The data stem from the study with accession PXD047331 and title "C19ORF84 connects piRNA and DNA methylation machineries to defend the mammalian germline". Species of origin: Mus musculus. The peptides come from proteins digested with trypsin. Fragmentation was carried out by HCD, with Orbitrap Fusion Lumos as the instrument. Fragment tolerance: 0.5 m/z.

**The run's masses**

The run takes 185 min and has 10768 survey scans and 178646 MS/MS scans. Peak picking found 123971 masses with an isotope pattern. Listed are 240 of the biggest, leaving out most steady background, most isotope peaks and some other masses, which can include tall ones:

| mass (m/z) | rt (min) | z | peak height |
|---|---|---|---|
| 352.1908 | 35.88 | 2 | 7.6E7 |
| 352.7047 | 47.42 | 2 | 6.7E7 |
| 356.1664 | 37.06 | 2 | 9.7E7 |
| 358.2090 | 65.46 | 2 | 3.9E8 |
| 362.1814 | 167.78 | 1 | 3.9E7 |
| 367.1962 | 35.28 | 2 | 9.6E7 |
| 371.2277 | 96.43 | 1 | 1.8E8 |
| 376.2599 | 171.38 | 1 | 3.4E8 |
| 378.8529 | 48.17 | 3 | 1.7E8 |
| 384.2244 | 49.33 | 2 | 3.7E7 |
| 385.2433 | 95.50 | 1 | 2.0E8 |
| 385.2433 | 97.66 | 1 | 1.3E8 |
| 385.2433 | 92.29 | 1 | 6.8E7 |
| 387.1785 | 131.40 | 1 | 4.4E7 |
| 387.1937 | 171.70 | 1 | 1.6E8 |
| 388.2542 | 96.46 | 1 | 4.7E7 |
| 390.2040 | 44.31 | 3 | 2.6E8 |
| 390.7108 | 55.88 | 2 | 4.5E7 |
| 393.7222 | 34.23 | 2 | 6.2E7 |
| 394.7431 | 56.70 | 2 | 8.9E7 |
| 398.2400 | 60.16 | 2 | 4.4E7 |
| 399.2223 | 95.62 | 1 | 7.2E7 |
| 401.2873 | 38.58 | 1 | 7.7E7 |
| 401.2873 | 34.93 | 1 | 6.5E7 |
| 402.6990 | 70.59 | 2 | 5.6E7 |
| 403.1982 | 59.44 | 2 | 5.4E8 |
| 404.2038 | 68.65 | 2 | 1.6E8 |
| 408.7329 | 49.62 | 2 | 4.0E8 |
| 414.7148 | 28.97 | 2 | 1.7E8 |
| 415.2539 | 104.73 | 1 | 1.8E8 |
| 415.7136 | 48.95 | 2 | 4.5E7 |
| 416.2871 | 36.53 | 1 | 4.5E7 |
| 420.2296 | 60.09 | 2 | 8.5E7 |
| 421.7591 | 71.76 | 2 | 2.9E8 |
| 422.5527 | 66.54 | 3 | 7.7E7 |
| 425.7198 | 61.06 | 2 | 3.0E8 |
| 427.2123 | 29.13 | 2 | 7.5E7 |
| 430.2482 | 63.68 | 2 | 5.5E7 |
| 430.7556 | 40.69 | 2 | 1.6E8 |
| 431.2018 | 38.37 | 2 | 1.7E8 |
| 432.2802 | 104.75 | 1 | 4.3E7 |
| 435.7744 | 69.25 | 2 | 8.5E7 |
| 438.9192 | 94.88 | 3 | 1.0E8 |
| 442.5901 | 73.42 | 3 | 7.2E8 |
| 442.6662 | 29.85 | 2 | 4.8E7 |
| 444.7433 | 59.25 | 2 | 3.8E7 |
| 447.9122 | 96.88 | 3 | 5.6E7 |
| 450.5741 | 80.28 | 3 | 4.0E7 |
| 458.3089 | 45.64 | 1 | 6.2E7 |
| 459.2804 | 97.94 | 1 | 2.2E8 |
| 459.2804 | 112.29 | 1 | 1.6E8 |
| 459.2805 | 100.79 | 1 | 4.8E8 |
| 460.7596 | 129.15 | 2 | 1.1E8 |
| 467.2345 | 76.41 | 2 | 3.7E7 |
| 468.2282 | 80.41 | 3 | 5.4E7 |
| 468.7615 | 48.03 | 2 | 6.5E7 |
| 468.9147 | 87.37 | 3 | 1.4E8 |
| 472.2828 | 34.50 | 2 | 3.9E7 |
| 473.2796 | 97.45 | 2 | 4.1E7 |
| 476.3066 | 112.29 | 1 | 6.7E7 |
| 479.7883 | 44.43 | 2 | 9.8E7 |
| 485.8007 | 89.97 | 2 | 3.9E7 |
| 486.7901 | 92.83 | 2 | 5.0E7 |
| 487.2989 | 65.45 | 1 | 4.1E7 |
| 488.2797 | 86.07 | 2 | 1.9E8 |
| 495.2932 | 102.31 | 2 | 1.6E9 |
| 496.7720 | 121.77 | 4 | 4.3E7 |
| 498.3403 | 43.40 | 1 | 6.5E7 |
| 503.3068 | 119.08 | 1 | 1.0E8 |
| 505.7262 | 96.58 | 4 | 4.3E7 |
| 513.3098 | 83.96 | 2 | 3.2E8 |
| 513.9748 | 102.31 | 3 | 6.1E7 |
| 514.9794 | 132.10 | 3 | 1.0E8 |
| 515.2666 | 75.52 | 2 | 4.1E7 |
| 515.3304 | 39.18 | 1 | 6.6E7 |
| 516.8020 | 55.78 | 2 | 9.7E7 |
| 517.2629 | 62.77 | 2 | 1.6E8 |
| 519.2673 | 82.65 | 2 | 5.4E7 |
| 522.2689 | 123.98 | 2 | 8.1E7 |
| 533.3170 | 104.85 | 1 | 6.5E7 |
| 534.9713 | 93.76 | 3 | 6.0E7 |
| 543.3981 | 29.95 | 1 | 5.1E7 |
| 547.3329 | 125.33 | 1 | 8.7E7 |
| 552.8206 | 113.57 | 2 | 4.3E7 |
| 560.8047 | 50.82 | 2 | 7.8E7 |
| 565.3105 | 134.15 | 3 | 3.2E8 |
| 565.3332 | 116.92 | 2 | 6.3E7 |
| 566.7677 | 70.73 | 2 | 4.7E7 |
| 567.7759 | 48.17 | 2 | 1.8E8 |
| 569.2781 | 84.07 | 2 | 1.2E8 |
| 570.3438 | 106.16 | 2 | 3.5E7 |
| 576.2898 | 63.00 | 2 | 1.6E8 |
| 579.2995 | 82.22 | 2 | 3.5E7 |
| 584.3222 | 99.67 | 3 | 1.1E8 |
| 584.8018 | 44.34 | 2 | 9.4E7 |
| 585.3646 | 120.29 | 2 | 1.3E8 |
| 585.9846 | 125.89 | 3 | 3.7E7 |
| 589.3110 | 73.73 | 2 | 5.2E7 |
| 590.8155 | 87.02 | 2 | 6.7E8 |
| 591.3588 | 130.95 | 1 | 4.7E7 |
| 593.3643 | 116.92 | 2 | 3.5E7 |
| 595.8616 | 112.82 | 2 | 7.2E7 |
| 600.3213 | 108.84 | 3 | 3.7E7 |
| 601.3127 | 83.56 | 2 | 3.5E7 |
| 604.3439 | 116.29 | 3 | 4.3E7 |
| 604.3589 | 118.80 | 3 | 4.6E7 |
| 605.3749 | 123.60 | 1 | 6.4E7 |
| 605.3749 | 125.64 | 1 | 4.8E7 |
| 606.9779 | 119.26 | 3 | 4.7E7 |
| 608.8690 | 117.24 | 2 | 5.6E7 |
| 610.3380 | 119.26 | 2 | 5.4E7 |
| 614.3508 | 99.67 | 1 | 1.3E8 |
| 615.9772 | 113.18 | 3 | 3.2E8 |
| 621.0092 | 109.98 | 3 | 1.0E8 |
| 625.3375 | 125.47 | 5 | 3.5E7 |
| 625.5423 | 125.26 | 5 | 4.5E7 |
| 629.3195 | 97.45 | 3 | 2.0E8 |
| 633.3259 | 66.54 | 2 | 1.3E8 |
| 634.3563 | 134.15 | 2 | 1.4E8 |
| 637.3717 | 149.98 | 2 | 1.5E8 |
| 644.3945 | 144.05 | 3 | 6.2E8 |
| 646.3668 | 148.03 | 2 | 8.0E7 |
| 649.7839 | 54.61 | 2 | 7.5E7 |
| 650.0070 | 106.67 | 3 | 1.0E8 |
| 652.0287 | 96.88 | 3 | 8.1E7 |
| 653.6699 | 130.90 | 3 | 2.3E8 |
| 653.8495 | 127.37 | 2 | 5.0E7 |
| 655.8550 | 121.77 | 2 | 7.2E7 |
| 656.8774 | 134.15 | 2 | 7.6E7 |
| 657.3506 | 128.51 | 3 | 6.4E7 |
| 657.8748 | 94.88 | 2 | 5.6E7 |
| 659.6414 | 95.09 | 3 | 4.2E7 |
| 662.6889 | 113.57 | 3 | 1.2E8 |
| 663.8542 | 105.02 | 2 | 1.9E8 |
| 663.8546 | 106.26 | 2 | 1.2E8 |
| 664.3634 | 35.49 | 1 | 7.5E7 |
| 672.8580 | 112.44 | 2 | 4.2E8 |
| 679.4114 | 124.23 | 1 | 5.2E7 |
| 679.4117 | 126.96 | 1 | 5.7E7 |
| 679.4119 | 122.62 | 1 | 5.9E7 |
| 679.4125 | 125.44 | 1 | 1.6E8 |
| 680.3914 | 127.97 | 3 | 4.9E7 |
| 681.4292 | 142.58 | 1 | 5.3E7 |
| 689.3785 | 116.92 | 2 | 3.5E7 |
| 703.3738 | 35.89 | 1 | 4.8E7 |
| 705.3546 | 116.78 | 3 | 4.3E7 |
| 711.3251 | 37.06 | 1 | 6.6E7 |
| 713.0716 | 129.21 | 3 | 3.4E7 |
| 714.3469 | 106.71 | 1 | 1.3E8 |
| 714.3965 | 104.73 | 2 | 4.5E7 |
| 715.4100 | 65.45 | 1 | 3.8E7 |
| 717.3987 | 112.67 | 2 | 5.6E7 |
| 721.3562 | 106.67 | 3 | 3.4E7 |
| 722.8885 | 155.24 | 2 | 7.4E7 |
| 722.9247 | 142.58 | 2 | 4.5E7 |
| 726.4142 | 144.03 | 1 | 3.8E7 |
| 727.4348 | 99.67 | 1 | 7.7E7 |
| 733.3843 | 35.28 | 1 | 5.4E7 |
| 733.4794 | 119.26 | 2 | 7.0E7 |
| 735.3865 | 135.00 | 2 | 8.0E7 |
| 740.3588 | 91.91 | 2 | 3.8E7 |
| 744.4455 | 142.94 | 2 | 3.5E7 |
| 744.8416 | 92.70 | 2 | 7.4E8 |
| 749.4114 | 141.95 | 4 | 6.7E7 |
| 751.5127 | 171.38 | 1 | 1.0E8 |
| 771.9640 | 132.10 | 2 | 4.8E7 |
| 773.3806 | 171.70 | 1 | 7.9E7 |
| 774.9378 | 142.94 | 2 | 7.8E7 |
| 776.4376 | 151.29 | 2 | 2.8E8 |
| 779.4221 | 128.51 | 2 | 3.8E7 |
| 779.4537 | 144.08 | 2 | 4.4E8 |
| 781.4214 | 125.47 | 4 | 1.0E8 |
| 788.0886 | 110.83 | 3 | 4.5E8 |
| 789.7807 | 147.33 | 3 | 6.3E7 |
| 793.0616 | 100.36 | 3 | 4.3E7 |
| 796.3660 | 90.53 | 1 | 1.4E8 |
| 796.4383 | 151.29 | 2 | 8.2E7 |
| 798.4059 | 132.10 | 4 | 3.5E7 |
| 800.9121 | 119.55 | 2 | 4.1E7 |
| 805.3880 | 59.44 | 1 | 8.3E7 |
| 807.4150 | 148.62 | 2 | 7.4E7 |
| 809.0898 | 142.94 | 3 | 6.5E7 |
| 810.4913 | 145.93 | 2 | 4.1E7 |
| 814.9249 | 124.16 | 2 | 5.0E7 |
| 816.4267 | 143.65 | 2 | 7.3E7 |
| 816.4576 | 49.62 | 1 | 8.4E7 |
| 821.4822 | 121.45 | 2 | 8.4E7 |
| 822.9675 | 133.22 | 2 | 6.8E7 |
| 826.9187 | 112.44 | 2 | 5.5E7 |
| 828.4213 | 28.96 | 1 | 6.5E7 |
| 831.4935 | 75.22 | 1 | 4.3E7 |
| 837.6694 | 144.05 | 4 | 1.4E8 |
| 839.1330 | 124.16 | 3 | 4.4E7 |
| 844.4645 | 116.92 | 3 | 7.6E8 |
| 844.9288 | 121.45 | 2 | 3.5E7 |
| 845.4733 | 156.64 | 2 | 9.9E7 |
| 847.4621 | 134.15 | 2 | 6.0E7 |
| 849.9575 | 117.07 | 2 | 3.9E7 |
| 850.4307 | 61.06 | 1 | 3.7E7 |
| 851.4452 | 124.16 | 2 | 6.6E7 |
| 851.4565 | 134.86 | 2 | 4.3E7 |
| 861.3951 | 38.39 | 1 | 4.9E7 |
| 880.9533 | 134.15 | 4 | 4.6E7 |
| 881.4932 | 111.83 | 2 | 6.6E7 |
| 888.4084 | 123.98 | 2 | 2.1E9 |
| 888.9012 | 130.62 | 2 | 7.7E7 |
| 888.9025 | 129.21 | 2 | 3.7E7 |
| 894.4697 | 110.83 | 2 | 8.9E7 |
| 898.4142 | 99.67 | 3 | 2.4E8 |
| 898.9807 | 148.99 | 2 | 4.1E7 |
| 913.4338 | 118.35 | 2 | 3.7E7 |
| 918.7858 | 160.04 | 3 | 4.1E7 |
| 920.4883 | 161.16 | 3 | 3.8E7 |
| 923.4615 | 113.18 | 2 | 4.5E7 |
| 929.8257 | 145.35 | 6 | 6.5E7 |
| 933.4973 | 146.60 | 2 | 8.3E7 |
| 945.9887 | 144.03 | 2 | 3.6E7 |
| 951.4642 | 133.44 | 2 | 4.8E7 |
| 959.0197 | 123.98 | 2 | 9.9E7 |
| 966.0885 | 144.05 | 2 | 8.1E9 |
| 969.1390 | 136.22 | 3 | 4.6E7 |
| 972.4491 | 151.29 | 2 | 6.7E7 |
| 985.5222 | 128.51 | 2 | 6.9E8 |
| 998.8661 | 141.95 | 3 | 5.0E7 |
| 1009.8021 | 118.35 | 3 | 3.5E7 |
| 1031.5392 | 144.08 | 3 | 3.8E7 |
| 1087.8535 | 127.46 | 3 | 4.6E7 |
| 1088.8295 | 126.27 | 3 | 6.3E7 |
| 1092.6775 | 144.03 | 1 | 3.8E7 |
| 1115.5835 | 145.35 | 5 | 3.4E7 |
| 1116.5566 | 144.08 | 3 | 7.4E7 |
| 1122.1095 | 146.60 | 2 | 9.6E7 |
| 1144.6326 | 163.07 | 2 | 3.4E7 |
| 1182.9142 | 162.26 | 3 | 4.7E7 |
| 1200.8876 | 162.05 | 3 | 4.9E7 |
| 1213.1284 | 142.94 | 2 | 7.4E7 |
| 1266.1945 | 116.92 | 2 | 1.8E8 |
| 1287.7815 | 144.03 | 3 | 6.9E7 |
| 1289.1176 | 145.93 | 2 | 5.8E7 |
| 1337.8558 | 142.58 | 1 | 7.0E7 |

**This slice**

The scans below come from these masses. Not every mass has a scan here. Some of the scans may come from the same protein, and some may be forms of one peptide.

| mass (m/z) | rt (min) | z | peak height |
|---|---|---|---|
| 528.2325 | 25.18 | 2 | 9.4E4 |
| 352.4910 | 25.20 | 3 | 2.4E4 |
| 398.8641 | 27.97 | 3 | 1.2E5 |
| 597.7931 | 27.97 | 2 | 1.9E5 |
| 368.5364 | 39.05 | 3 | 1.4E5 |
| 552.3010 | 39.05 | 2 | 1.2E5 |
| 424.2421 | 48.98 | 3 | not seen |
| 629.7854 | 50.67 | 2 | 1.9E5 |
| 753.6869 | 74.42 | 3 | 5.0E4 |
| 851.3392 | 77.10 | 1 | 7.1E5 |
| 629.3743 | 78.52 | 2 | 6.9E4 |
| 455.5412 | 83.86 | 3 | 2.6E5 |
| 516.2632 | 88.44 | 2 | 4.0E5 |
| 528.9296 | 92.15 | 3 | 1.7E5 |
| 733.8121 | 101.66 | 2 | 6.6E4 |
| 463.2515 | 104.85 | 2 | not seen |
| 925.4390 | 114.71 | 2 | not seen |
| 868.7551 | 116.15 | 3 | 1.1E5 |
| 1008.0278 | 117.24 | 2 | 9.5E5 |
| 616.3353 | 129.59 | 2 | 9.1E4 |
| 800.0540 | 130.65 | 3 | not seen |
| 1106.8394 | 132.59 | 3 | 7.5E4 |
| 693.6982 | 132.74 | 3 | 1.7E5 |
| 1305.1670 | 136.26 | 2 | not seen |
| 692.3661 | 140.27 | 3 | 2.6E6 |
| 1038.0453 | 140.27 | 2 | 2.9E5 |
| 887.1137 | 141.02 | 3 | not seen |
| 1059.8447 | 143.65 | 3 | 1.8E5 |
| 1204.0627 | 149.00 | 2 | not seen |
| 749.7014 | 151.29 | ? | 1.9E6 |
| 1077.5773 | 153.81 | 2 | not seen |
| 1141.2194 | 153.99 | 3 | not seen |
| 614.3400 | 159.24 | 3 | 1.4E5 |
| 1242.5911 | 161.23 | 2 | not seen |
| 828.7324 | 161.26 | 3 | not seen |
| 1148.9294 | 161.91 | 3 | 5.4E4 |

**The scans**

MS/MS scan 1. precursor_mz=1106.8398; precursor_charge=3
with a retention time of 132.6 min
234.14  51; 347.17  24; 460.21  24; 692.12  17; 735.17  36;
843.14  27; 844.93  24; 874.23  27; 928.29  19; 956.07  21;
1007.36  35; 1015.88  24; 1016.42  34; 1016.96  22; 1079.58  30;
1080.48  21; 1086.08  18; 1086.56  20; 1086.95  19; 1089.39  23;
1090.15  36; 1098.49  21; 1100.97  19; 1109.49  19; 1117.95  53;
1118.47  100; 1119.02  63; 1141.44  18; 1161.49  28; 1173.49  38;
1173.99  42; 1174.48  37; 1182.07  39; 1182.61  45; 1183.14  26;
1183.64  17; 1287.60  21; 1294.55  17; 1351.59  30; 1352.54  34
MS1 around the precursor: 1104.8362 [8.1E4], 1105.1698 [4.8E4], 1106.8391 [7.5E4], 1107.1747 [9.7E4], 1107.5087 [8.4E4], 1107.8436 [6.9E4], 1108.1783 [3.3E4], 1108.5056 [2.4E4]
Proposed sequence: EAESC[Carbamidomethyl]DC[Trioxidation]LQGFQLTHSLGGGTGSGM[Oxidation]GTLLISK
Reliability: about even
Next best: none found
What each peak is:
y2+	234.14
y3+	347.17
y4+	460.21
b6+	692.12
b7+	843.14
y18++	844.93
a8+ or b16++	928.29
y21++	1016.42
y11+	1079.58
y11+ isotope	1080.48
y22++	1089.39
precursor-H2O+++	1100.97
y23-NH3++ or y23-H2O++	1109.49
y23++	1118.47
b10+	1141.44
y24++	1182.07
y14+ or b25++	1294.55
y15+	1351.59

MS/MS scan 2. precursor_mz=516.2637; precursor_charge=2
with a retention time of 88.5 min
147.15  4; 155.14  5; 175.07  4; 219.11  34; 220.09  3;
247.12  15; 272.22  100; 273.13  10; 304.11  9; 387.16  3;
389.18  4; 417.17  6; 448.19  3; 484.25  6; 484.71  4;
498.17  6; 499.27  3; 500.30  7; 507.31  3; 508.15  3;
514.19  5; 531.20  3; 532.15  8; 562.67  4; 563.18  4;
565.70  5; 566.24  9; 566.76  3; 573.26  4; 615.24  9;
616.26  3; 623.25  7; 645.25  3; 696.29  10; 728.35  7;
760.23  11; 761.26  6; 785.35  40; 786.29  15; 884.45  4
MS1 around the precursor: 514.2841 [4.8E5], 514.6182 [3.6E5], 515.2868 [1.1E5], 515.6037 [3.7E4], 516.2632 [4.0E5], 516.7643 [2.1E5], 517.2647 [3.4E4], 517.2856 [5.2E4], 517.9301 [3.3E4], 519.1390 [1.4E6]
Proposed sequence: M[Oxidation]VGLDIDPR
Reliability: almost certain
Next best: none found
What each peak is:
y1+	175.07
a2+	219.11
b2+	247.12
y2+	272.22
b3+	304.11
y3+	387.16
a4+	389.18
b4+	417.17
y4+	500.30
precursor-H2O++	507.31
b5-H2O+	514.19
b5+	532.15
y5+	615.24
y5+ isotope	616.26
b6+	645.25
y6+	728.35
b7+	760.23
b7+ isotope	761.26
y7+	785.35
y7+ isotope	786.29
y8+	884.45

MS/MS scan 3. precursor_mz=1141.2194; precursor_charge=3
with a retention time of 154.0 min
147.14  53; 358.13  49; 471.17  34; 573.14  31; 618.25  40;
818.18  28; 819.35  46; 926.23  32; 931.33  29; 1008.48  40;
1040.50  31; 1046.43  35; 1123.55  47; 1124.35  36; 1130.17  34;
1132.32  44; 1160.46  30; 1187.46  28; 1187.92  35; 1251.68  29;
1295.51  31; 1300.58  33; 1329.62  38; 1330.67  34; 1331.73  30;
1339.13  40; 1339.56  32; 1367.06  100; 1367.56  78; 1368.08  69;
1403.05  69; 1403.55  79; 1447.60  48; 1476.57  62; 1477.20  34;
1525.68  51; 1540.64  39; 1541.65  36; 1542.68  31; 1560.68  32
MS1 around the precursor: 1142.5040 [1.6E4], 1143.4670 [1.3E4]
Proposed sequence: INDQFAGSSQQDSQELLLFLM[Oxidation]DGLHEDLNK
Reliability: highly likely
Next best: none found
What each peak is:
y1+	147.14
b4+	471.17
y5+ or b5+	618.25
b15++	818.18
b17++	931.33
y9+	1040.50
y19++	1123.55
y10+	1187.46
y20++	1187.92
y21++	1251.68
y22++	1295.51
y11+	1300.58
y23++	1339.13
y24++	1367.06
y25++ or b25++	1403.05
y12+	1447.60
y26++	1476.57
y27++	1540.64
y13+	1560.68

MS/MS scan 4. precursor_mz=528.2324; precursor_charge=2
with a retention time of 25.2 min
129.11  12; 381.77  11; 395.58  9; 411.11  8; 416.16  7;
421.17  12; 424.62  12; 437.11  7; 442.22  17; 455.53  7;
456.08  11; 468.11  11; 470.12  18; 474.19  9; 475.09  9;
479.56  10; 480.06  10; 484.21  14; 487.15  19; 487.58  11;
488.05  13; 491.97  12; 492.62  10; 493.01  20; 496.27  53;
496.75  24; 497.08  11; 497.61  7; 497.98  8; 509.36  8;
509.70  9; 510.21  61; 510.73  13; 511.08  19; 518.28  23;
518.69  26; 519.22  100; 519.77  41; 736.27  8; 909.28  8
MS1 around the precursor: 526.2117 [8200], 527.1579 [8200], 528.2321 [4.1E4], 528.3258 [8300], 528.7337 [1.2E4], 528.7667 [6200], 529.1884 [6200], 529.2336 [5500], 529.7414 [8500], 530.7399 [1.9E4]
Proposed sequence: ATM[Oxidation]EHHADK
Reliability: almost certain
Next best: none found
What each peak is:
y1-H2O+	129.11
y7++	442.22
b8++	455.53
y4+	470.12
y8++	493.01
precursor-H2O++	519.22
y6+	736.27
b8+	909.28

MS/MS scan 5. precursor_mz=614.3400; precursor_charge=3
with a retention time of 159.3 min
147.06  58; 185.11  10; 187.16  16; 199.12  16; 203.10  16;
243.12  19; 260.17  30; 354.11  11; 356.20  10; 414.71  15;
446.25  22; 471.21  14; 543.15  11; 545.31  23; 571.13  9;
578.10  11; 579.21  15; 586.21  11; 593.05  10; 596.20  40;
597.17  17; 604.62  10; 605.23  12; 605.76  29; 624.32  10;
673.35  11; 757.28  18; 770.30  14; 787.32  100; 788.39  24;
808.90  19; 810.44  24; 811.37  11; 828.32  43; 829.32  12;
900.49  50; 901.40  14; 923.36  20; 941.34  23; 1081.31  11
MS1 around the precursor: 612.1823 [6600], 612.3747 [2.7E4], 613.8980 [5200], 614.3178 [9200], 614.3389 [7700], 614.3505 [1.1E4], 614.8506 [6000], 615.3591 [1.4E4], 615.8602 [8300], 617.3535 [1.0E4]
Proposed sequence: QLEASLDALLNQVADLK
Reliability: almost certain
Next best: none found
What each peak is:
y1+	147.06
y2-NH3+	243.12
y2+	260.17
b3-NH3+	354.11
b8++	414.71
y4+	446.25
b9++	471.21
y10++	543.15
y5+	545.31
b6-H2O+	624.32
y6+	673.35
b7+	757.28
y7+	787.32
y7+ isotope	788.39
b8+	828.32
b8+ isotope	829.32
y8+	900.49
y8+ isotope	901.40
b9+	941.34

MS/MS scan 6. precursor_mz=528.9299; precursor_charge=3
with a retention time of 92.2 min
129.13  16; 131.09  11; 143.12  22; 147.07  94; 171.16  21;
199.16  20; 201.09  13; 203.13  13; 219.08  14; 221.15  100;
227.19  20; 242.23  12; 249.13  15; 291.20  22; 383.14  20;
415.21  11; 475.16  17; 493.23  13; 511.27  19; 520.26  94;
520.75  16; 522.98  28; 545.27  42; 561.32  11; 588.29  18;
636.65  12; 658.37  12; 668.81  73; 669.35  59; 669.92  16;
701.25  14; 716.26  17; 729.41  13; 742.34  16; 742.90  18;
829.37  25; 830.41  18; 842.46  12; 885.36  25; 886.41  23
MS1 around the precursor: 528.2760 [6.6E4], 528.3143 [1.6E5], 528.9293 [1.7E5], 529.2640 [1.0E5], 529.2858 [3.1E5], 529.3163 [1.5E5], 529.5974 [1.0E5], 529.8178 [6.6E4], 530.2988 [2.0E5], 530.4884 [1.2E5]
Proposed sequence: TFTDHVM[Oxidation]LFTQTK
Reliability: about even
Next best: none found
What each peak is:
y1-H2O+	129.13
y1+	147.07
a2+	221.15
b2+	249.13
precursor-H2O+++	522.98
y11++	668.81
b6+	701.25
y12++	742.34

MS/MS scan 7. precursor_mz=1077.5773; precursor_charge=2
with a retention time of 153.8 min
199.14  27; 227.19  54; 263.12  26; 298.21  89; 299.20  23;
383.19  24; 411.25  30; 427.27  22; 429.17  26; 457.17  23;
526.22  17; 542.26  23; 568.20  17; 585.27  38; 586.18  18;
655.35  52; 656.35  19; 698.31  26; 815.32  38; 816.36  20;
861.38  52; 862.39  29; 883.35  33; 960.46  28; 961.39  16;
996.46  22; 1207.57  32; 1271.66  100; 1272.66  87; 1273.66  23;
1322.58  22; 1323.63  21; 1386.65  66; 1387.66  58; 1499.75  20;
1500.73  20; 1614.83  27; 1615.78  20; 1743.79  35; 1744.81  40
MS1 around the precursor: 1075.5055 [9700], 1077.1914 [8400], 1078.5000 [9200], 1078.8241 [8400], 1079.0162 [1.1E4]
Proposed sequence: LLAIEDIDPTLVYIQYM[Oxidation]K
Reliability: almost certain
Next best: none found
What each peak is:
a2+	199.14
b2+	227.19
b3+	298.21
a4+	383.19
b4+	411.25
y3+	457.17
y4-NH3+	568.20
y4+	585.27
y4+ isotope	586.18
b6+	655.35
b6+ isotope	656.35
y5+	698.31
y6+	861.38
y6+ isotope	862.39
b8+	883.35
y7+	960.46
y7+ isotope	961.39
y10+	1271.66
y10+ isotope	1272.66
y11+	1386.65
y11+ isotope	1387.66
y12+	1499.75
y12+ isotope	1500.73
y13+	1614.83
y13+ isotope	1615.78
y14+	1743.79
y14+ isotope	1744.81

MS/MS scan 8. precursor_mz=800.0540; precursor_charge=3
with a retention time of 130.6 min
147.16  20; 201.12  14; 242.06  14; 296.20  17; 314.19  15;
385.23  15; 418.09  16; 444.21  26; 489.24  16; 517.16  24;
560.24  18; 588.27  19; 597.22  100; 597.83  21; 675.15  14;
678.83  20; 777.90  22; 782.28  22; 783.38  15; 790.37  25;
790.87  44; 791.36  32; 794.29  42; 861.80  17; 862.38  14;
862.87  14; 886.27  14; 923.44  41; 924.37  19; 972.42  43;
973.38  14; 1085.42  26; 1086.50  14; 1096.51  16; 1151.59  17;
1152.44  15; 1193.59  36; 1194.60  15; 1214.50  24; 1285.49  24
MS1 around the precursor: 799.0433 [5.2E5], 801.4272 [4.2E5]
Proposed sequence: AGM[Oxidation]AAVASPISNC[Carbamidomethyl]DLESFAQTLK isolated at M+1
Reliability: almost certain
Next best: none found
What each peak is:
y1+	147.16
y2-H2O+	242.06
b5+	418.09
y4+	489.24
b6+	517.16
y5+ or a7+	560.24
b7+	588.27
b8+	675.15
y15++	861.80
y8+	923.44
y8+ isotope	924.37
b11+	972.42
b11+ isotope	973.38
y10+	1151.59
y10+ isotope	1152.44

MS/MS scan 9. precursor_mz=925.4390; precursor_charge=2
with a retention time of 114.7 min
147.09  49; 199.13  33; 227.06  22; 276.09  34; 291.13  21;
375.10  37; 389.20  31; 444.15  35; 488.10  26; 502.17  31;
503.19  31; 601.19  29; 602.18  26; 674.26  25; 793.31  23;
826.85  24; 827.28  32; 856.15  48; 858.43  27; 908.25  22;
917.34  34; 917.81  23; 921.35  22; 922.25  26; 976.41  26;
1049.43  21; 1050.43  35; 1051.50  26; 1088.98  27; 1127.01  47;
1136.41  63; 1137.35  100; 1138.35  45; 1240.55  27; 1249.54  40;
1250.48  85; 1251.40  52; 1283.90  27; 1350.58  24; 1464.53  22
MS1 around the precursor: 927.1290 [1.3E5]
Proposed sequence: LLC[Carbamidomethyl]DVLSQEEC[Carbamidomethyl]NIEK
Reliability: almost certain
Next best: none found
What each peak is:
y1+	147.09
a2+	199.13
b2+	227.06
y2+	276.09
y3+	389.20
b4+	502.17
y4+	503.19
b5+	601.19
precursor-NH3++	917.34
y7+	921.35
y8+	1049.43
y9+	1136.41
y10+	1249.54

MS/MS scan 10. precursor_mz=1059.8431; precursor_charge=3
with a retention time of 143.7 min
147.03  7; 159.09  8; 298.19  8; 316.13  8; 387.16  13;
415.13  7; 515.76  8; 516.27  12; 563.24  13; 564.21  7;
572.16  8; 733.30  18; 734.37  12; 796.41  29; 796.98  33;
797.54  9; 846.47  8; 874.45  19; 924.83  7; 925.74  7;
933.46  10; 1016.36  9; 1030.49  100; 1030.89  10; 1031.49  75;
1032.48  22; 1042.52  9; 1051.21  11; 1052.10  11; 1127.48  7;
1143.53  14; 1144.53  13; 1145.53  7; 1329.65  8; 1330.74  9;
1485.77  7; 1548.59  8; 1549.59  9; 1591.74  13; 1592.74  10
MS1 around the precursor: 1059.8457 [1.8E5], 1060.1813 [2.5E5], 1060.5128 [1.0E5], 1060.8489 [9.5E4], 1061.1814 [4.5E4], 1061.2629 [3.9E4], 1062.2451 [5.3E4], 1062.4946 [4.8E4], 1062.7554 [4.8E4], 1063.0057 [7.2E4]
Proposed sequence: TTLAYGDM[Oxidation]NHEWIGNEWLPSLGLPQYR
Reliability: highly likely
Next best: none found
What each peak is:
immonium W	159.09
b3-H2O+	298.19
b3+	316.13
b4+	387.16
y9++	516.27
y4+	563.24
y10++	572.16
y6+	733.30
y7+	846.47
b16++	924.83
y8+	933.46
y9+	1030.49
y10+	1143.53
y10+ isotope	1144.53
y11+	1329.65
b13+	1548.59
b13+ isotope	1549.59

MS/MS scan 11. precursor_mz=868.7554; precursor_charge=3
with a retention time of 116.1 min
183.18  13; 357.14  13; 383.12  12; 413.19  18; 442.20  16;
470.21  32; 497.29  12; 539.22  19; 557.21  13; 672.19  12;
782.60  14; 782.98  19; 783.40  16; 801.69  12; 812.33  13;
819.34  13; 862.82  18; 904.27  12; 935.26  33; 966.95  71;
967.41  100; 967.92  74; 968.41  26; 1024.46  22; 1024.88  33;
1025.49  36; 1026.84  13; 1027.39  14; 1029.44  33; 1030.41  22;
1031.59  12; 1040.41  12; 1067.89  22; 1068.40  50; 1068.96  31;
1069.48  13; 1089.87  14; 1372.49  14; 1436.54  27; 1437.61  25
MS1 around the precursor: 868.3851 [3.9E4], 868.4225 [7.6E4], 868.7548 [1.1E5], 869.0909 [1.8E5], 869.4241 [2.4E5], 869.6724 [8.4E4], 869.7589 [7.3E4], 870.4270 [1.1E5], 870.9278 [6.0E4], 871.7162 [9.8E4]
Proposed sequence: DSGPLSDPITGKPYM[Oxidation]PLSEAEEVR
Reliability: highly likely
Next best: none found
What each peak is:
b4+	357.14
a5+ or b9++	442.20
b5+	470.21
b6-H2O+	539.22
b6+	557.21
b7+	672.19
y13++	782.98
y22+++	801.69
y7+	819.34
precursor-H2O+++	862.82
y17++	967.41
y18++	1024.88
y9+	1029.44
y9+ isotope	1030.41
b11+	1040.41
y19++	1068.40
y12+	1436.54
y12+ isotope	1437.61

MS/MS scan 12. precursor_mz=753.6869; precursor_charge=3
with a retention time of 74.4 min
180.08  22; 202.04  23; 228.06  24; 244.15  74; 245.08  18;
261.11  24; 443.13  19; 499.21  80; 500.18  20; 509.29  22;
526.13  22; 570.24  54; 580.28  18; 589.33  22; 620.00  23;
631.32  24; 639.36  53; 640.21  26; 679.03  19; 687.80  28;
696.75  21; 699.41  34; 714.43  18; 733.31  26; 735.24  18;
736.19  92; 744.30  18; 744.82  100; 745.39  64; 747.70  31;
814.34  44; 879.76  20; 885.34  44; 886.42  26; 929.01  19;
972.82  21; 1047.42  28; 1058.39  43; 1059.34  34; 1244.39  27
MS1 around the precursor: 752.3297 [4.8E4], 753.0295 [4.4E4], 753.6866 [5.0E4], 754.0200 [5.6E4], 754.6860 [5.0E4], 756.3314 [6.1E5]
Proposed sequence: KVAQVLSC[Carbamidomethyl]EGEDEDEAPGTPK
Reliability: almost certain
Next best: none found
What each peak is:
y4++	202.04
b2+	228.06
y2+	244.15
y5+	499.21
y5+ isotope	500.18
b5-NH3+	509.29
b5+	526.13
y6+	570.24
b6+	639.36
b6+ isotope	640.21
y7+	699.41
b13-H2O++	714.43
precursor-H2O+++	747.70
y8+	814.34
y10+	1058.39
y10+ isotope	1059.34
y12+	1244.39

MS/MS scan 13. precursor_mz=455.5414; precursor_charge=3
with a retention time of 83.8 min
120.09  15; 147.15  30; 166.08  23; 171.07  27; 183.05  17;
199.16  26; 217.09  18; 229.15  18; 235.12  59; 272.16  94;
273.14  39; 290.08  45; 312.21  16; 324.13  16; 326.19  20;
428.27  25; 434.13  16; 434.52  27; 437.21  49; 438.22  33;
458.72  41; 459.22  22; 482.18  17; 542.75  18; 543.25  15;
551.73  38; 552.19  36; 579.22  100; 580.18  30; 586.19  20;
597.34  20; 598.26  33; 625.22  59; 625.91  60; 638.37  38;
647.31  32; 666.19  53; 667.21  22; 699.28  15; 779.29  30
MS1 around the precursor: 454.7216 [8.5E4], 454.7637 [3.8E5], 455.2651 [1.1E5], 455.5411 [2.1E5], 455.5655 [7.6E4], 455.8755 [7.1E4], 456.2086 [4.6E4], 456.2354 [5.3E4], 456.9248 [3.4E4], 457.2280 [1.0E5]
Proposed sequence: N[Deamidated]M[Oxidation]SVHLSPC[Carbamidomethyl]FR
Reliability: highly likely
Next best: none found
What each peak is:
immonium F	120.09
a2+	235.12
y4++	290.08
y7++	458.72
y3+	482.18
y9-H2O++	542.75
y9++	551.73
y4+	579.22
y4+ isotope	580.18
b5+	586.19
y10++	625.22
y5+	666.19
y5+ isotope	667.21
b6+	699.28
y6+	779.29

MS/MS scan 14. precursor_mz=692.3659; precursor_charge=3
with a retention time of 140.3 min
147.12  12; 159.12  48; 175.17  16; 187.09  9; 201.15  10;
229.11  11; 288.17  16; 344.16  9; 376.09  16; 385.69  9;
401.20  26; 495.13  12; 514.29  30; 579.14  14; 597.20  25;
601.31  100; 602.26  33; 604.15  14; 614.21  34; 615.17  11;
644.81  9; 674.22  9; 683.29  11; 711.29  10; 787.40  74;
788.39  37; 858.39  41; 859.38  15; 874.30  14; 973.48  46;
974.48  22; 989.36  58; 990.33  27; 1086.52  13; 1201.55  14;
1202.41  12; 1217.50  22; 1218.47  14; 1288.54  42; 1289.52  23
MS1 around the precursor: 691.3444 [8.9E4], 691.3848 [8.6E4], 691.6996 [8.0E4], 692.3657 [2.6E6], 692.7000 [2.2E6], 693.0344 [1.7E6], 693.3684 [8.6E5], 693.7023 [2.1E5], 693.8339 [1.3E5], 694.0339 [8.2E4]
Proposed sequence: KLEENPYDLDAWSILIR
Reliability: almost certain
Next best: none found
What each peak is:
immonium W	159.12
y1+	175.17
y3++	201.15
y2+	288.17
y3+	401.20
b8++	495.13
y4+	514.29
b5-NH3+	597.20
y5+	601.31
y5+ isotope	602.26
b5+	614.21
b5+ isotope	615.17
b11++	644.81
a6+ or y11++	683.29
b6+	711.29
y6+	787.40
y7+	858.39
y7+ isotope	859.38
b7+	874.30
y8+	973.48
y8+ isotope	974.48
b8+	989.36
b8+ isotope	990.33
y9+	1086.52
y10+	1201.55
y10+ isotope	1202.41
b10+	1217.50
b10+ isotope	1218.47
b11+	1288.54
b11+ isotope	1289.52

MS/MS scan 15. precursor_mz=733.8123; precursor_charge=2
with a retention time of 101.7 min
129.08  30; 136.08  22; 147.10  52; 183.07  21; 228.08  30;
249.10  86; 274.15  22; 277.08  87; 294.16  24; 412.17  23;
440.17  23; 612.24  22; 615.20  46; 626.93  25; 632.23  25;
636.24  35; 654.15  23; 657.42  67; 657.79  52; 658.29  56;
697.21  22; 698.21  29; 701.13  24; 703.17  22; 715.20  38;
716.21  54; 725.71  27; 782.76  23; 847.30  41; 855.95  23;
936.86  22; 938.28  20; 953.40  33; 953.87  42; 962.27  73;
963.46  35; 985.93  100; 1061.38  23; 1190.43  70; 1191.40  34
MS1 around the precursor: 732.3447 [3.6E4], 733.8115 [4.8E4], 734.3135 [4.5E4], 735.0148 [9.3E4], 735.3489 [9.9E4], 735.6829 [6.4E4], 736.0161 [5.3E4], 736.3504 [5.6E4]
Proposed sequence: FEEVDFTC[Carbamidomethyl]EYK
Reliability: almost certain
Next best: none found
What each peak is:
y1-H2O+	129.08
immonium Y	136.08
y1+	147.10
a2+	249.10
b2+	277.08
precursor-NH3++	725.71
y6+	847.30
y7+	962.27
y7+ isotope	963.46
y8+	1061.38
y9+	1190.43
y9+ isotope	1191.40

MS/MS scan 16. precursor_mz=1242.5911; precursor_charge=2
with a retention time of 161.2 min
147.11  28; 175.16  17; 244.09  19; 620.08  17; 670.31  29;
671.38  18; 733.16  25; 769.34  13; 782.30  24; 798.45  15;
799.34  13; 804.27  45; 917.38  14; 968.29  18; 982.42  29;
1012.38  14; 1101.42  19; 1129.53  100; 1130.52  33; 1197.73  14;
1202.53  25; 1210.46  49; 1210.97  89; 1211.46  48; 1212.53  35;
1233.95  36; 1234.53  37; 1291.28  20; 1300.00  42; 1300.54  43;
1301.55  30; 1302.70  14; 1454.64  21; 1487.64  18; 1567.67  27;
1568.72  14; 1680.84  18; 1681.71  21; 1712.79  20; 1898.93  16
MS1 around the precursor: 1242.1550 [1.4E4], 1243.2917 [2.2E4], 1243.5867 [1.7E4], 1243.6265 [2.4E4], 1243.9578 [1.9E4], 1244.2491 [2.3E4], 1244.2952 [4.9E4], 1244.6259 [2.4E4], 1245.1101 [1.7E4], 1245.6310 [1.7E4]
Proposed sequence: [Acetyl]-M[Oxidation]GEDELALLNQSINEFGDKFR
Reliability: highly likely
Next best: none found
What each peak is:
y1+	175.16
b5+	620.08
b6+	733.16
y6+	769.34
b7+	804.27
b8+	917.38
b9-H2O+ or y8+	1012.38
y10+	1212.53
precursor-H2O++	1233.95
precursor-NH3++	1234.53
y12+	1454.64
y13+	1567.67
y14+	1680.84
y14+ isotope	1681.71

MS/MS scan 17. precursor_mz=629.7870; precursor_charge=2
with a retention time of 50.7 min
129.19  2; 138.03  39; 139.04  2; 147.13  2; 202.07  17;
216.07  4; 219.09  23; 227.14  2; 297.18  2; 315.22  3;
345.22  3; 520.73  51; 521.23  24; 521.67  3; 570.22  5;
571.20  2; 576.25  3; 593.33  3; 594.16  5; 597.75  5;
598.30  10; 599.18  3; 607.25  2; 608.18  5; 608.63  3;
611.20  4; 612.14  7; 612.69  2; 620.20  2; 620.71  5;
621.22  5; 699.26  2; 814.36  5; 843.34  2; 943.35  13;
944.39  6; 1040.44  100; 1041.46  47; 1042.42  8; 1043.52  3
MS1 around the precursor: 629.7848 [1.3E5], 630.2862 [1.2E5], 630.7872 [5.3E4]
Proposed sequence: AM[Oxidation]PEDEPTGPAK
Reliability: almost certain
Next best: none found
What each peak is:
y1+	147.13
b2-NH3+	202.07
b2+	219.09
y3-H2O+	297.18
y3+	315.22
y10++	520.73
y6+	570.22
y6+ isotope	571.20
y11++	594.16
precursor-H2O++	620.71
y7+	699.26
y8+	814.36
y9+	943.35
b9+	944.39
y10+	1040.44

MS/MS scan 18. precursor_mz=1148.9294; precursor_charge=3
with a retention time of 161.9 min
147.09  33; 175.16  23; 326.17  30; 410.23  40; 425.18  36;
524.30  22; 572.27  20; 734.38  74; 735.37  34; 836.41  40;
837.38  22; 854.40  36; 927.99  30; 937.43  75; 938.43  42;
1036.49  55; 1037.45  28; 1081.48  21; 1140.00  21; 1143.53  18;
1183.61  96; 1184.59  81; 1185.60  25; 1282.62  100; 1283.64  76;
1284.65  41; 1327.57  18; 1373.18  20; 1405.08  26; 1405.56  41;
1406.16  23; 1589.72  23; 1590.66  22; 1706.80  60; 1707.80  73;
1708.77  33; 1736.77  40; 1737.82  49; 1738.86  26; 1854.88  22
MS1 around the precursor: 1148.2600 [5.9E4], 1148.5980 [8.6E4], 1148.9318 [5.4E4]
Proposed sequence: GPIAAPQVPLDGADTSVFPNNVVFVTGNYVLDR isolated at M+2
Reliability: less likely
Next best: GPIAAPQVPLDGADTSVFPN[Deamidated]NVVFVTGNYVLDR isolated at M+1 - less likely; GPIAAPQVPLDGADTSVFPNN[Deamidated]VVFVTGNYVLDR isolated at M+1 - less likely
A deamidated peptide is hard to tell from a heavier isotope of the unmodified one.
What each peak is for the first candidate:
y1+	175.16
b5+	410.23
b8+	734.38
b8+ isotope	735.37
y7+	836.41
y7+ isotope	837.38
y15++	854.40
y8+	937.43
y8+ isotope	938.43
y9+	1036.49
y9+ isotope	1037.45
b22++	1081.48
y10+	1183.61
y10+ isotope	1184.59
y11+	1282.62
y11+ isotope	1283.64
y26++	1405.08
b17+	1589.72
b17+ isotope	1590.66
y15+	1706.80
y15+ isotope	1707.80
b18+	1736.77
b18+ isotope	1737.82

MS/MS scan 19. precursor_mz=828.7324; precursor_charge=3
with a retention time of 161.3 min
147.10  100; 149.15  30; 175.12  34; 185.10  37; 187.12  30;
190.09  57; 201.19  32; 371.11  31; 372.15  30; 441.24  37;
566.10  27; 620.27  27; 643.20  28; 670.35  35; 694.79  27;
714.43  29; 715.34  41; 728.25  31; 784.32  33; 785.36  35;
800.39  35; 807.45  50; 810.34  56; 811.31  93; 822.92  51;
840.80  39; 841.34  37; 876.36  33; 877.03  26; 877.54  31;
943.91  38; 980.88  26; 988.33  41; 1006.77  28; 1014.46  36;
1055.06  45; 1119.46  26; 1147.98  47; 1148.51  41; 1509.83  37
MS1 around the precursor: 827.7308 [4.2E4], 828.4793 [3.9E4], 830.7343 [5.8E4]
Proposed sequence: [Acetyl]-M[Oxidation]GEDELALLNQSINEFGDKFR
Reliability: highly likely
Next best: none found
What each peak is:
y1+	175.12
b1+	190.09
b5+	620.27
b6-H2O+	715.34
y12++	728.25
y13++	784.32
precursor-H2O+++	822.92
y14++	840.80
y15++	876.36
y18++	1055.06
y19++	1119.46
y20++	1147.98

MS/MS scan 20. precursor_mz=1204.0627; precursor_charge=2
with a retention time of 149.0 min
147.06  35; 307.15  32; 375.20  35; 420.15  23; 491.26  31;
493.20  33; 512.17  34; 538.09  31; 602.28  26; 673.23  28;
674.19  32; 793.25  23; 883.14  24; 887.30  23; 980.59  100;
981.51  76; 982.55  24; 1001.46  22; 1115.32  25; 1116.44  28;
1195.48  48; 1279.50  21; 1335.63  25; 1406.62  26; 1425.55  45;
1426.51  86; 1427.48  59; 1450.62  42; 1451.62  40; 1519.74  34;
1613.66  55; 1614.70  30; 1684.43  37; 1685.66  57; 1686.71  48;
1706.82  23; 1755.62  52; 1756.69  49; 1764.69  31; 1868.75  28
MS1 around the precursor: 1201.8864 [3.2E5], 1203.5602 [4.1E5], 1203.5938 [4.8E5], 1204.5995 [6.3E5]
Proposed sequence: YGGFLLAAYDEESEELQAIC[Carbamidomethyl]K isolated at M+1
Reliability: almost certain
Next best: none found
What each peak is:
y1+	147.06
y2+	307.15
y3+	420.15
y4+	491.26
b5+	538.09
y5-NH3+	602.28
b8+	793.25
precursor-NH3++	1195.48
y11+	1335.63
y12+	1450.62
y12+ isotope	1451.62
y13+	1613.66
y13+ isotope	1614.70
y15+	1755.62
y15+ isotope	1756.69
y16+	1868.75

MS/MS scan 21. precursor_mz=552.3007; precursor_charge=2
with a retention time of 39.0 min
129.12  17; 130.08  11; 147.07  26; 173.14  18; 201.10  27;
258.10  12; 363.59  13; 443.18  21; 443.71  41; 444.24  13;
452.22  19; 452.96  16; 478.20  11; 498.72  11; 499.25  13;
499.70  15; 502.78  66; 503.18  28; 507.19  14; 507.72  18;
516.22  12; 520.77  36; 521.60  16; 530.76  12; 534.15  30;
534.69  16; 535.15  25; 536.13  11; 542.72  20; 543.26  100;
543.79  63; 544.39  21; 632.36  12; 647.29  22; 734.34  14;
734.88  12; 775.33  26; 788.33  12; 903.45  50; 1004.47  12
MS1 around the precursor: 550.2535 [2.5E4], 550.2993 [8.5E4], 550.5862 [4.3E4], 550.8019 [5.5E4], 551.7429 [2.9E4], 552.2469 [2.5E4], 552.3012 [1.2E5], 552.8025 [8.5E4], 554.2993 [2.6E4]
Proposed sequence: VTQKEELEK
Reliability: almost certain
Next best: none found
What each peak is:
y1-H2O+	129.12
y1+	147.07
a2+	173.14
b2+	201.10
y2-H2O+	258.10
y7++	452.22
y8++	502.78
precursor-H2O++	543.26
y5+	647.29
y6+	775.33
y7+	903.45
y8+	1004.47

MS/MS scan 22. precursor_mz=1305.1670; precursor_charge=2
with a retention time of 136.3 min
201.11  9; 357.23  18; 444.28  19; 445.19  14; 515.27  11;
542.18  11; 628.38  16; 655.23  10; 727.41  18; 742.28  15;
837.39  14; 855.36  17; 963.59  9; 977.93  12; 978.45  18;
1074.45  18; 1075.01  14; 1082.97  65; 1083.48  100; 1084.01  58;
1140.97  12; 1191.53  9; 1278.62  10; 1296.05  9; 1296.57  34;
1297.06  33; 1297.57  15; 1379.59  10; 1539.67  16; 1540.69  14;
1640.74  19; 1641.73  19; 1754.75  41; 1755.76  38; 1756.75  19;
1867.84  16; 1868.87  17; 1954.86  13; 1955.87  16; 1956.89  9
Proposed sequence: DITDPLSLNTC[Carbamidomethyl]TDEAHVVLASPLK
Reliability: almost certain
Next best: none found
What each peak is:
a2+	201.11
y3+	357.23
y4+	444.28
y5+	515.27
b5+	542.18
y6+	628.38
b6+	655.23
y7+	727.41
b7+	742.28
b8-H2O+	837.39
b8+	855.36
y9+	963.59
y18++	978.45
y20++	1082.97
y21++	1140.97
y22++	1191.53
y12+	1278.62
precursor-H2O++	1296.57
precursor-NH3++	1297.06
y13+	1379.59
y14+	1539.67
y14+ isotope	1540.69
y15+	1640.74
y15+ isotope	1641.73
y16+	1754.75
y16+ isotope	1755.76
y17+	1867.84
y17+ isotope	1868.87
y18+	1954.86
y18+ isotope	1955.87

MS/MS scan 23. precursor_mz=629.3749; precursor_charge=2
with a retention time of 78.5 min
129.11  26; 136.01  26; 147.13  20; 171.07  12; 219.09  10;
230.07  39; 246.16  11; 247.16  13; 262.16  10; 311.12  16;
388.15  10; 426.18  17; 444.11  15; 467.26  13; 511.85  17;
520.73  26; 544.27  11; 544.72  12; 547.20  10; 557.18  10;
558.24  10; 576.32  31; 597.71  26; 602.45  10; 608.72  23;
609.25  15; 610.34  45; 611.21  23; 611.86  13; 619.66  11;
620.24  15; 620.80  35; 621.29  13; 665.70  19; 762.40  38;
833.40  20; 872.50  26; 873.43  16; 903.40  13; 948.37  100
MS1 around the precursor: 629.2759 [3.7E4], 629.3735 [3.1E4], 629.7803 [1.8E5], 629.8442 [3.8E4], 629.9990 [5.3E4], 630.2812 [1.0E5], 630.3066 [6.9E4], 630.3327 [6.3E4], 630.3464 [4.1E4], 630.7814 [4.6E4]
Proposed sequence: GLSKEEIIQLK
Reliability: highly likely
Next best: none found
What each peak is:
y1-H2O+	129.11
y1+	147.13
b2+	171.07
a3+	230.07
y3+	388.15
y9++	544.27
precursor-H2O++	620.80
y7+	872.50
y7+ isotope	873.43

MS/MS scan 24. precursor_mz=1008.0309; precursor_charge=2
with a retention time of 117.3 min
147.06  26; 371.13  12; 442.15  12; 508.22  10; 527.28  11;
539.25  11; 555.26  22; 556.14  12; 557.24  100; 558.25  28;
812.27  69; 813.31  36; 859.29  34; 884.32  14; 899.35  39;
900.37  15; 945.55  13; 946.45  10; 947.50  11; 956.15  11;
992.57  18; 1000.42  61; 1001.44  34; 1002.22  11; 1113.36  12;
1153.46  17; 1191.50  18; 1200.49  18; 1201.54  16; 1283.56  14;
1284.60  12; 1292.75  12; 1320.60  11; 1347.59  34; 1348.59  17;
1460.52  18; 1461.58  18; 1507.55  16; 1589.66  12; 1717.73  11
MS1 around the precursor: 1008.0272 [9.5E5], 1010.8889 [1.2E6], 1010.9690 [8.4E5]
Proposed sequence: LAIQEIM[Oxidation]SLTSPSAPPTSR
Reliability: almost certain
Next best: none found
What each peak is:
y4-H2O+	442.15
a5+	527.28
y5-H2O+	539.25
b5+	555.26
y5+	557.24
y5+ isotope	558.25
y8+	812.27
y8+ isotope	813.31
y16++	859.29
b8-H2O+	884.32
y9+	899.35
y9+ isotope	900.37
y10+	1000.42
y10+ isotope	1001.44
y11+	1113.36
y12+	1200.49
y12+ isotope	1201.54
b12-NH3+	1283.56
b12-NH3+ isotope	1284.60
y13+	1347.59
y13+ isotope	1348.59
y14+	1460.52
y14+ isotope	1461.58
y15+	1589.66
y16+	1717.73

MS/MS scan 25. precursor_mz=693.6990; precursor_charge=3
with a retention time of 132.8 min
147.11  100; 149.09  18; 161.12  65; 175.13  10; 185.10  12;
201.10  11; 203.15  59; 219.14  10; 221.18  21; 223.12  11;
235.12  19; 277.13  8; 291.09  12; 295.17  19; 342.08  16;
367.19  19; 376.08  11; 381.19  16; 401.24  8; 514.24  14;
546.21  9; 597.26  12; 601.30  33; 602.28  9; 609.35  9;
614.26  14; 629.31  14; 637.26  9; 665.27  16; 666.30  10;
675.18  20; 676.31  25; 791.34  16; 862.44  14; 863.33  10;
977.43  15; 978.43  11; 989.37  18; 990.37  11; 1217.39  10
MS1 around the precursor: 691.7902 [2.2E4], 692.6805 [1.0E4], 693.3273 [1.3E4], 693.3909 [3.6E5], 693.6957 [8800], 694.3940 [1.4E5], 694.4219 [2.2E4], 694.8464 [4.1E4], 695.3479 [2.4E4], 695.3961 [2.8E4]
Relative to scan 14, the neutral mass is about 4.00 Da heavier. Recurring here: that scan's b5+, b8+, b10+, y1+, y3+, y3++, y4+ and y5+. Moved by the same mass: scan 14's y6+ to 791.34, y7+ to 862.44, y8+ to 977.43.
Proposed sequence: KLEENPYDLDAW[Trp->Kynurenin]SILIR
Reliability: highly likely
Next best: none found
What each peak is:
y1+	175.13
y3++	201.10
y3+	401.24
y4+	514.24
y9++	546.21
b5-NH3+	597.26
y5+	601.30
y5+ isotope	602.28
b10++	609.35
b5+	614.26
y6+	791.34
y7+	862.44
y7+ isotope	863.33
y8+	977.43
y8+ isotope	978.43
b8+	989.37
b8+ isotope	990.37
b10+	1217.39

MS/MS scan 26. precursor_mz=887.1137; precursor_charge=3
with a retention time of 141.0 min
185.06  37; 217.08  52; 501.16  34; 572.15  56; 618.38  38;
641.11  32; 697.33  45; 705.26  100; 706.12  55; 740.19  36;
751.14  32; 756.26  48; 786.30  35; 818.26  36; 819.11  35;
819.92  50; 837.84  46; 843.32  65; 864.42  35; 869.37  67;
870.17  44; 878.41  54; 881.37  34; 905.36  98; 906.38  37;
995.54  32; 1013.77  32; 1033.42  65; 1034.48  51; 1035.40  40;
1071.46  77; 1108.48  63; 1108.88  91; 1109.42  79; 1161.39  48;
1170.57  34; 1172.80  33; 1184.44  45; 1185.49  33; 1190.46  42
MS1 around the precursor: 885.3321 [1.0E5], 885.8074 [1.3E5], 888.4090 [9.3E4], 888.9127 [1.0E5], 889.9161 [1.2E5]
Proposed sequence: QSNNGVPAGPC[Carbamidomethyl]SFAEELSRILEKR
Reliability: highly likely
Next best: none found
What each peak is:
b5+	501.16
b7+	697.33
y14++	869.37
precursor-H2O+++	881.37
y20++	1108.88

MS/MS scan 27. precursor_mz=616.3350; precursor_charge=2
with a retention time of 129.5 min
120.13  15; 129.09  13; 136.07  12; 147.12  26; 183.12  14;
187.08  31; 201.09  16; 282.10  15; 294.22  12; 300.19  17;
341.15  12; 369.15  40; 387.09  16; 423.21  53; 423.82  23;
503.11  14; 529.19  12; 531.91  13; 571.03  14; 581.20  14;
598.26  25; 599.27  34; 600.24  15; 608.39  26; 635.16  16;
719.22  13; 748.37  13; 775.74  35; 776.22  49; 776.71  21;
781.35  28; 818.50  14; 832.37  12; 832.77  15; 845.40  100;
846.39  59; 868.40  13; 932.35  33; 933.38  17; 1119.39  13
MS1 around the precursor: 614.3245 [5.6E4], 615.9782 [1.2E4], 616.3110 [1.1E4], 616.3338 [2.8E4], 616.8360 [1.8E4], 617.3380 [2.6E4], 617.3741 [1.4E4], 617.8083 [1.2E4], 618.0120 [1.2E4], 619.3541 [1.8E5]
Proposed sequence: EGLSPLDLLM[Oxidation]K
Reliability: almost certain
Next best: none found
What each peak is:
y1-H2O+	129.09
y1+	147.12
b2+	187.08
b3-H2O+	282.10
y2+	294.22
b3+	300.19
b4-H2O+	369.15
b4+	387.09
y7++	423.21
y5+	635.16
y6+	748.37
y7+	845.40
y7+ isotope	846.39
y8+	932.35
y8+ isotope	933.38

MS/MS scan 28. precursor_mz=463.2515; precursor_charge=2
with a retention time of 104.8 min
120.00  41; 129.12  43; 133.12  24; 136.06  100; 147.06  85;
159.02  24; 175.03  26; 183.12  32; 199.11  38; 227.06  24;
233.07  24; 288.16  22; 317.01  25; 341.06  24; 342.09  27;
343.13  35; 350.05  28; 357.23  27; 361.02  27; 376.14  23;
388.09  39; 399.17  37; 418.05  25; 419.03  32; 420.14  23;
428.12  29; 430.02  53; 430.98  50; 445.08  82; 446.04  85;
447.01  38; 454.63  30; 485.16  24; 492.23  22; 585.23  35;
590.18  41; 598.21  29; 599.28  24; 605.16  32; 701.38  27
Proposed sequence: not identified

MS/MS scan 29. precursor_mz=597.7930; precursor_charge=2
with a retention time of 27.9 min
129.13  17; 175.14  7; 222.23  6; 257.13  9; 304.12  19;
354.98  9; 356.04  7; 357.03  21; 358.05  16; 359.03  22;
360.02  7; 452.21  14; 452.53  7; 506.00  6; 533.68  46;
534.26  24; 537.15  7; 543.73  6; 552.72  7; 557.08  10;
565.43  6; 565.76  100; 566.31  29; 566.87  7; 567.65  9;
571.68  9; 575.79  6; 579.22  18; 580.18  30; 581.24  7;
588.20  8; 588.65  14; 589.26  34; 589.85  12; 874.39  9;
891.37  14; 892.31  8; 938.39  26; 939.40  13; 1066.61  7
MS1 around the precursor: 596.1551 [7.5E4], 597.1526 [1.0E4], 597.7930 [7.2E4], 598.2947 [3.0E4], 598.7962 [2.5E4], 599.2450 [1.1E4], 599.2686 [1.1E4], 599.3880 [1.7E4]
Proposed sequence: KKGEM[Oxidation]TAEER
Reliability: almost certain
Next best: none found
What each peak is:
y1+	175.14
b2+	257.13
y2+	304.12
y9++	533.68
y5-NH3+	588.20
precursor-H2O++	588.65
b8-NH3+	874.39
b8+	891.37
b8+ isotope	892.31
y8+	938.39
y8+ isotope	939.40
y9+	1066.61

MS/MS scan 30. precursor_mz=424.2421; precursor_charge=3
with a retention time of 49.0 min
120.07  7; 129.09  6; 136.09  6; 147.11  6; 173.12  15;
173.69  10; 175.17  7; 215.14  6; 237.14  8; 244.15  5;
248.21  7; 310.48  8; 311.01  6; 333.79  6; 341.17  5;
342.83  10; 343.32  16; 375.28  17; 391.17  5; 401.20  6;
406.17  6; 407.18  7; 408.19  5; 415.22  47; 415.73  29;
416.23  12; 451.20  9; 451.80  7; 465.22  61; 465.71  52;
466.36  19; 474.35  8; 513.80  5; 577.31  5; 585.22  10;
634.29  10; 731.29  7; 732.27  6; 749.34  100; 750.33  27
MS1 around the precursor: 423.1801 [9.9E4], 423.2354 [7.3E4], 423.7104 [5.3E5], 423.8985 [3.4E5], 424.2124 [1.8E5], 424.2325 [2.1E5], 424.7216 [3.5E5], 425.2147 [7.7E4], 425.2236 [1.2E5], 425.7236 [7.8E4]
Proposed sequence: KTLFPPQPQSK
Reliability: about even
Next best: none found
What each peak is:
immonium F	120.07
y1-H2O+	129.09
y1+	147.11
y6++ or b6++	342.83
y7++	391.17
y8++	465.22

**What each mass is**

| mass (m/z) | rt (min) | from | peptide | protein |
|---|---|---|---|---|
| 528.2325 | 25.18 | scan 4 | ATM[Oxidation]EHHADK | Pdk1 |
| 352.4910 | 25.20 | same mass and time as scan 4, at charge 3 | ATM[Oxidation]EHHADK | Pdk1 |
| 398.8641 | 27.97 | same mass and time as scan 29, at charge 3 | KKGEM[Oxidation]TAEER | Ddx27 |
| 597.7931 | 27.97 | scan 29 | KKGEM[Oxidation]TAEER | Ddx27 |
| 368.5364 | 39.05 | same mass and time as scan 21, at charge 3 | VTQKEELEK | Mafg |
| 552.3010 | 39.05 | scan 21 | VTQKEELEK | Mafg |
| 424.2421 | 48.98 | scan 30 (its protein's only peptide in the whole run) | KTLFPPQPQSK (only a guess) | Znf609, if the peptide is right (rests on one peptide) |
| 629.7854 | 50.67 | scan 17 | AM[Oxidation]PEDEPTGPAK | Ddx27 |
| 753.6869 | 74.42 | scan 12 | KVAQVLSC[Carbamidomethyl]EGEDEDEAPGTPK | Lig1 |
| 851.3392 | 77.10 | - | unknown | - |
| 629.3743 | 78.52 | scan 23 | GLSKEEIIQLK | Mafg |
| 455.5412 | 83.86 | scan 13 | N[Deamidated]M[Oxidation]SVHLSPC[Carbamidomethyl]FR | Rps11 |
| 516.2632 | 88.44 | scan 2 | M[Oxidation]VGLDIDPR | Mepce |
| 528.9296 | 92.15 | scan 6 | TFTDHVM[Oxidation]LFTQTK (only a guess) | Ddx27, if the peptide is right |
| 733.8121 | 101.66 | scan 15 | FEEVDFTC[Carbamidomethyl]EYK | Lig1 |
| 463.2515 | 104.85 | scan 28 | unknown | - |
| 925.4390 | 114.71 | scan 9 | LLC[Carbamidomethyl]DVLSQEEC[Carbamidomethyl]NIEK | Nlrp4c |
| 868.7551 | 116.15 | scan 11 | DSGPLSDPITGKPYM[Oxidation]PLSEAEEVR | Dhx30 |
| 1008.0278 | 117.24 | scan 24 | LAIQEIM[Oxidation]SLTSPSAPPTSR | Ppfia1 |
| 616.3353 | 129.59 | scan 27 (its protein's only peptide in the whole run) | EGLSPLDLLM[Oxidation]K | Ibtk (rests on one peptide) |
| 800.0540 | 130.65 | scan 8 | AGM[Oxidation]AAVASPISNC[Carbamidomethyl]DLESFAQTLK isolated at M+1 | Slc27a4 |
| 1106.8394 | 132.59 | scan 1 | EAESC[Carbamidomethyl]DC[Trioxidation]LQGFQLTHSLGGGTGSGM[Oxidation]GTLLISK (only a guess) | Tubb5 (or a close relative), if the peptide is right |
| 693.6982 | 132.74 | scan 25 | KLEENPYDLDAW[Trp->Kynurenin]SILIR | Cstf3 |
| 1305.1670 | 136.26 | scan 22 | DITDPLSLNTC[Carbamidomethyl]TDEAHVVLASPLK | Mepce |
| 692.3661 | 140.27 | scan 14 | KLEENPYDLDAWSILIR | Cstf3 |
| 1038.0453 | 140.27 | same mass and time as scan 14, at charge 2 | KLEENPYDLDAWSILIR | Cstf3 |
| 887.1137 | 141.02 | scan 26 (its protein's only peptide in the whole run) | QSNNGVPAGPC[Carbamidomethyl]SFAEELSRILEKR | Sema4g (rests on one peptide) |
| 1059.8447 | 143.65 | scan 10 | TTLAYGDM[Oxidation]NHEWIGNEWLPSLGLPQYR | a variant or close relative of Ppfia1 |
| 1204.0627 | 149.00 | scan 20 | YGGFLLAAYDEESEELQAIC[Carbamidomethyl]K isolated at M+1 | Lig1 |
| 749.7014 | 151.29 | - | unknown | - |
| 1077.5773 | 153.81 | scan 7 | LLAIEDIDPTLVYIQYM[Oxidation]K | Cstf3 |
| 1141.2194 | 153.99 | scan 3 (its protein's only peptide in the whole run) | INDQFAGSSQQDSQELLLFLM[Oxidation]DGLHEDLNK | Usp8 (rests on one peptide) |
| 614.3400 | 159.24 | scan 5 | QLEASLDALLNQVADLK | Med8 |
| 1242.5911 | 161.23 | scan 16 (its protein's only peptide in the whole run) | [Acetyl]-M[Oxidation]GEDELALLNQSINEFGDKFR | Spc25 (rests on one peptide) |
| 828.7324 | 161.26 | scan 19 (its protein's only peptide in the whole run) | [Acetyl]-M[Oxidation]GEDELALLNQSINEFGDKFR | Spc25 (rests on one peptide) |
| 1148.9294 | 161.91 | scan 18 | GPIAAPQVPLDGADTSVFPNNVVFVTGNYVLDR isolated at M+2 (uncertain) | Mepce |

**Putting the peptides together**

- Scans 2, 18 and 22: 3 peptides of 7SK snRNA methylphosphate capping enzyme (Mepce, Q8K3A9). These scans cover residues 209-232, 447-455 and 509-541 of its 666 residues.
- Scans 7, 14 and 25: 2 peptides of Cleavage stimulation factor subunit 3 (Cstf3, Q99LI7). These scans cover residues 24-40 and 366-383 of its 717 residues.
- Scans 10 and 24: 2 peptides of Liprin-alpha 1 (Ppfia1, B8QI33) or of its close relatives.
- Scans 12, 15 and 20: 3 peptides of DNA ligase 1 (Lig1, P37913). These scans cover residues 59-79, 556-566 and 773-793 of its 916 residues.
- Scans 17 and 29: 2 peptides of Probable ATP-dependent RNA helicase DDX27 (Ddx27, Q921N6). These scans cover residues 656-665 and 692-703 of its 760 residues. Scan 6 may belong here too.
- Scans 21 and 23: 2 peptides of Transcription factor MafG (Mafg, O54790). These scans cover residues 43-53 and 73-81 of its 162 residues.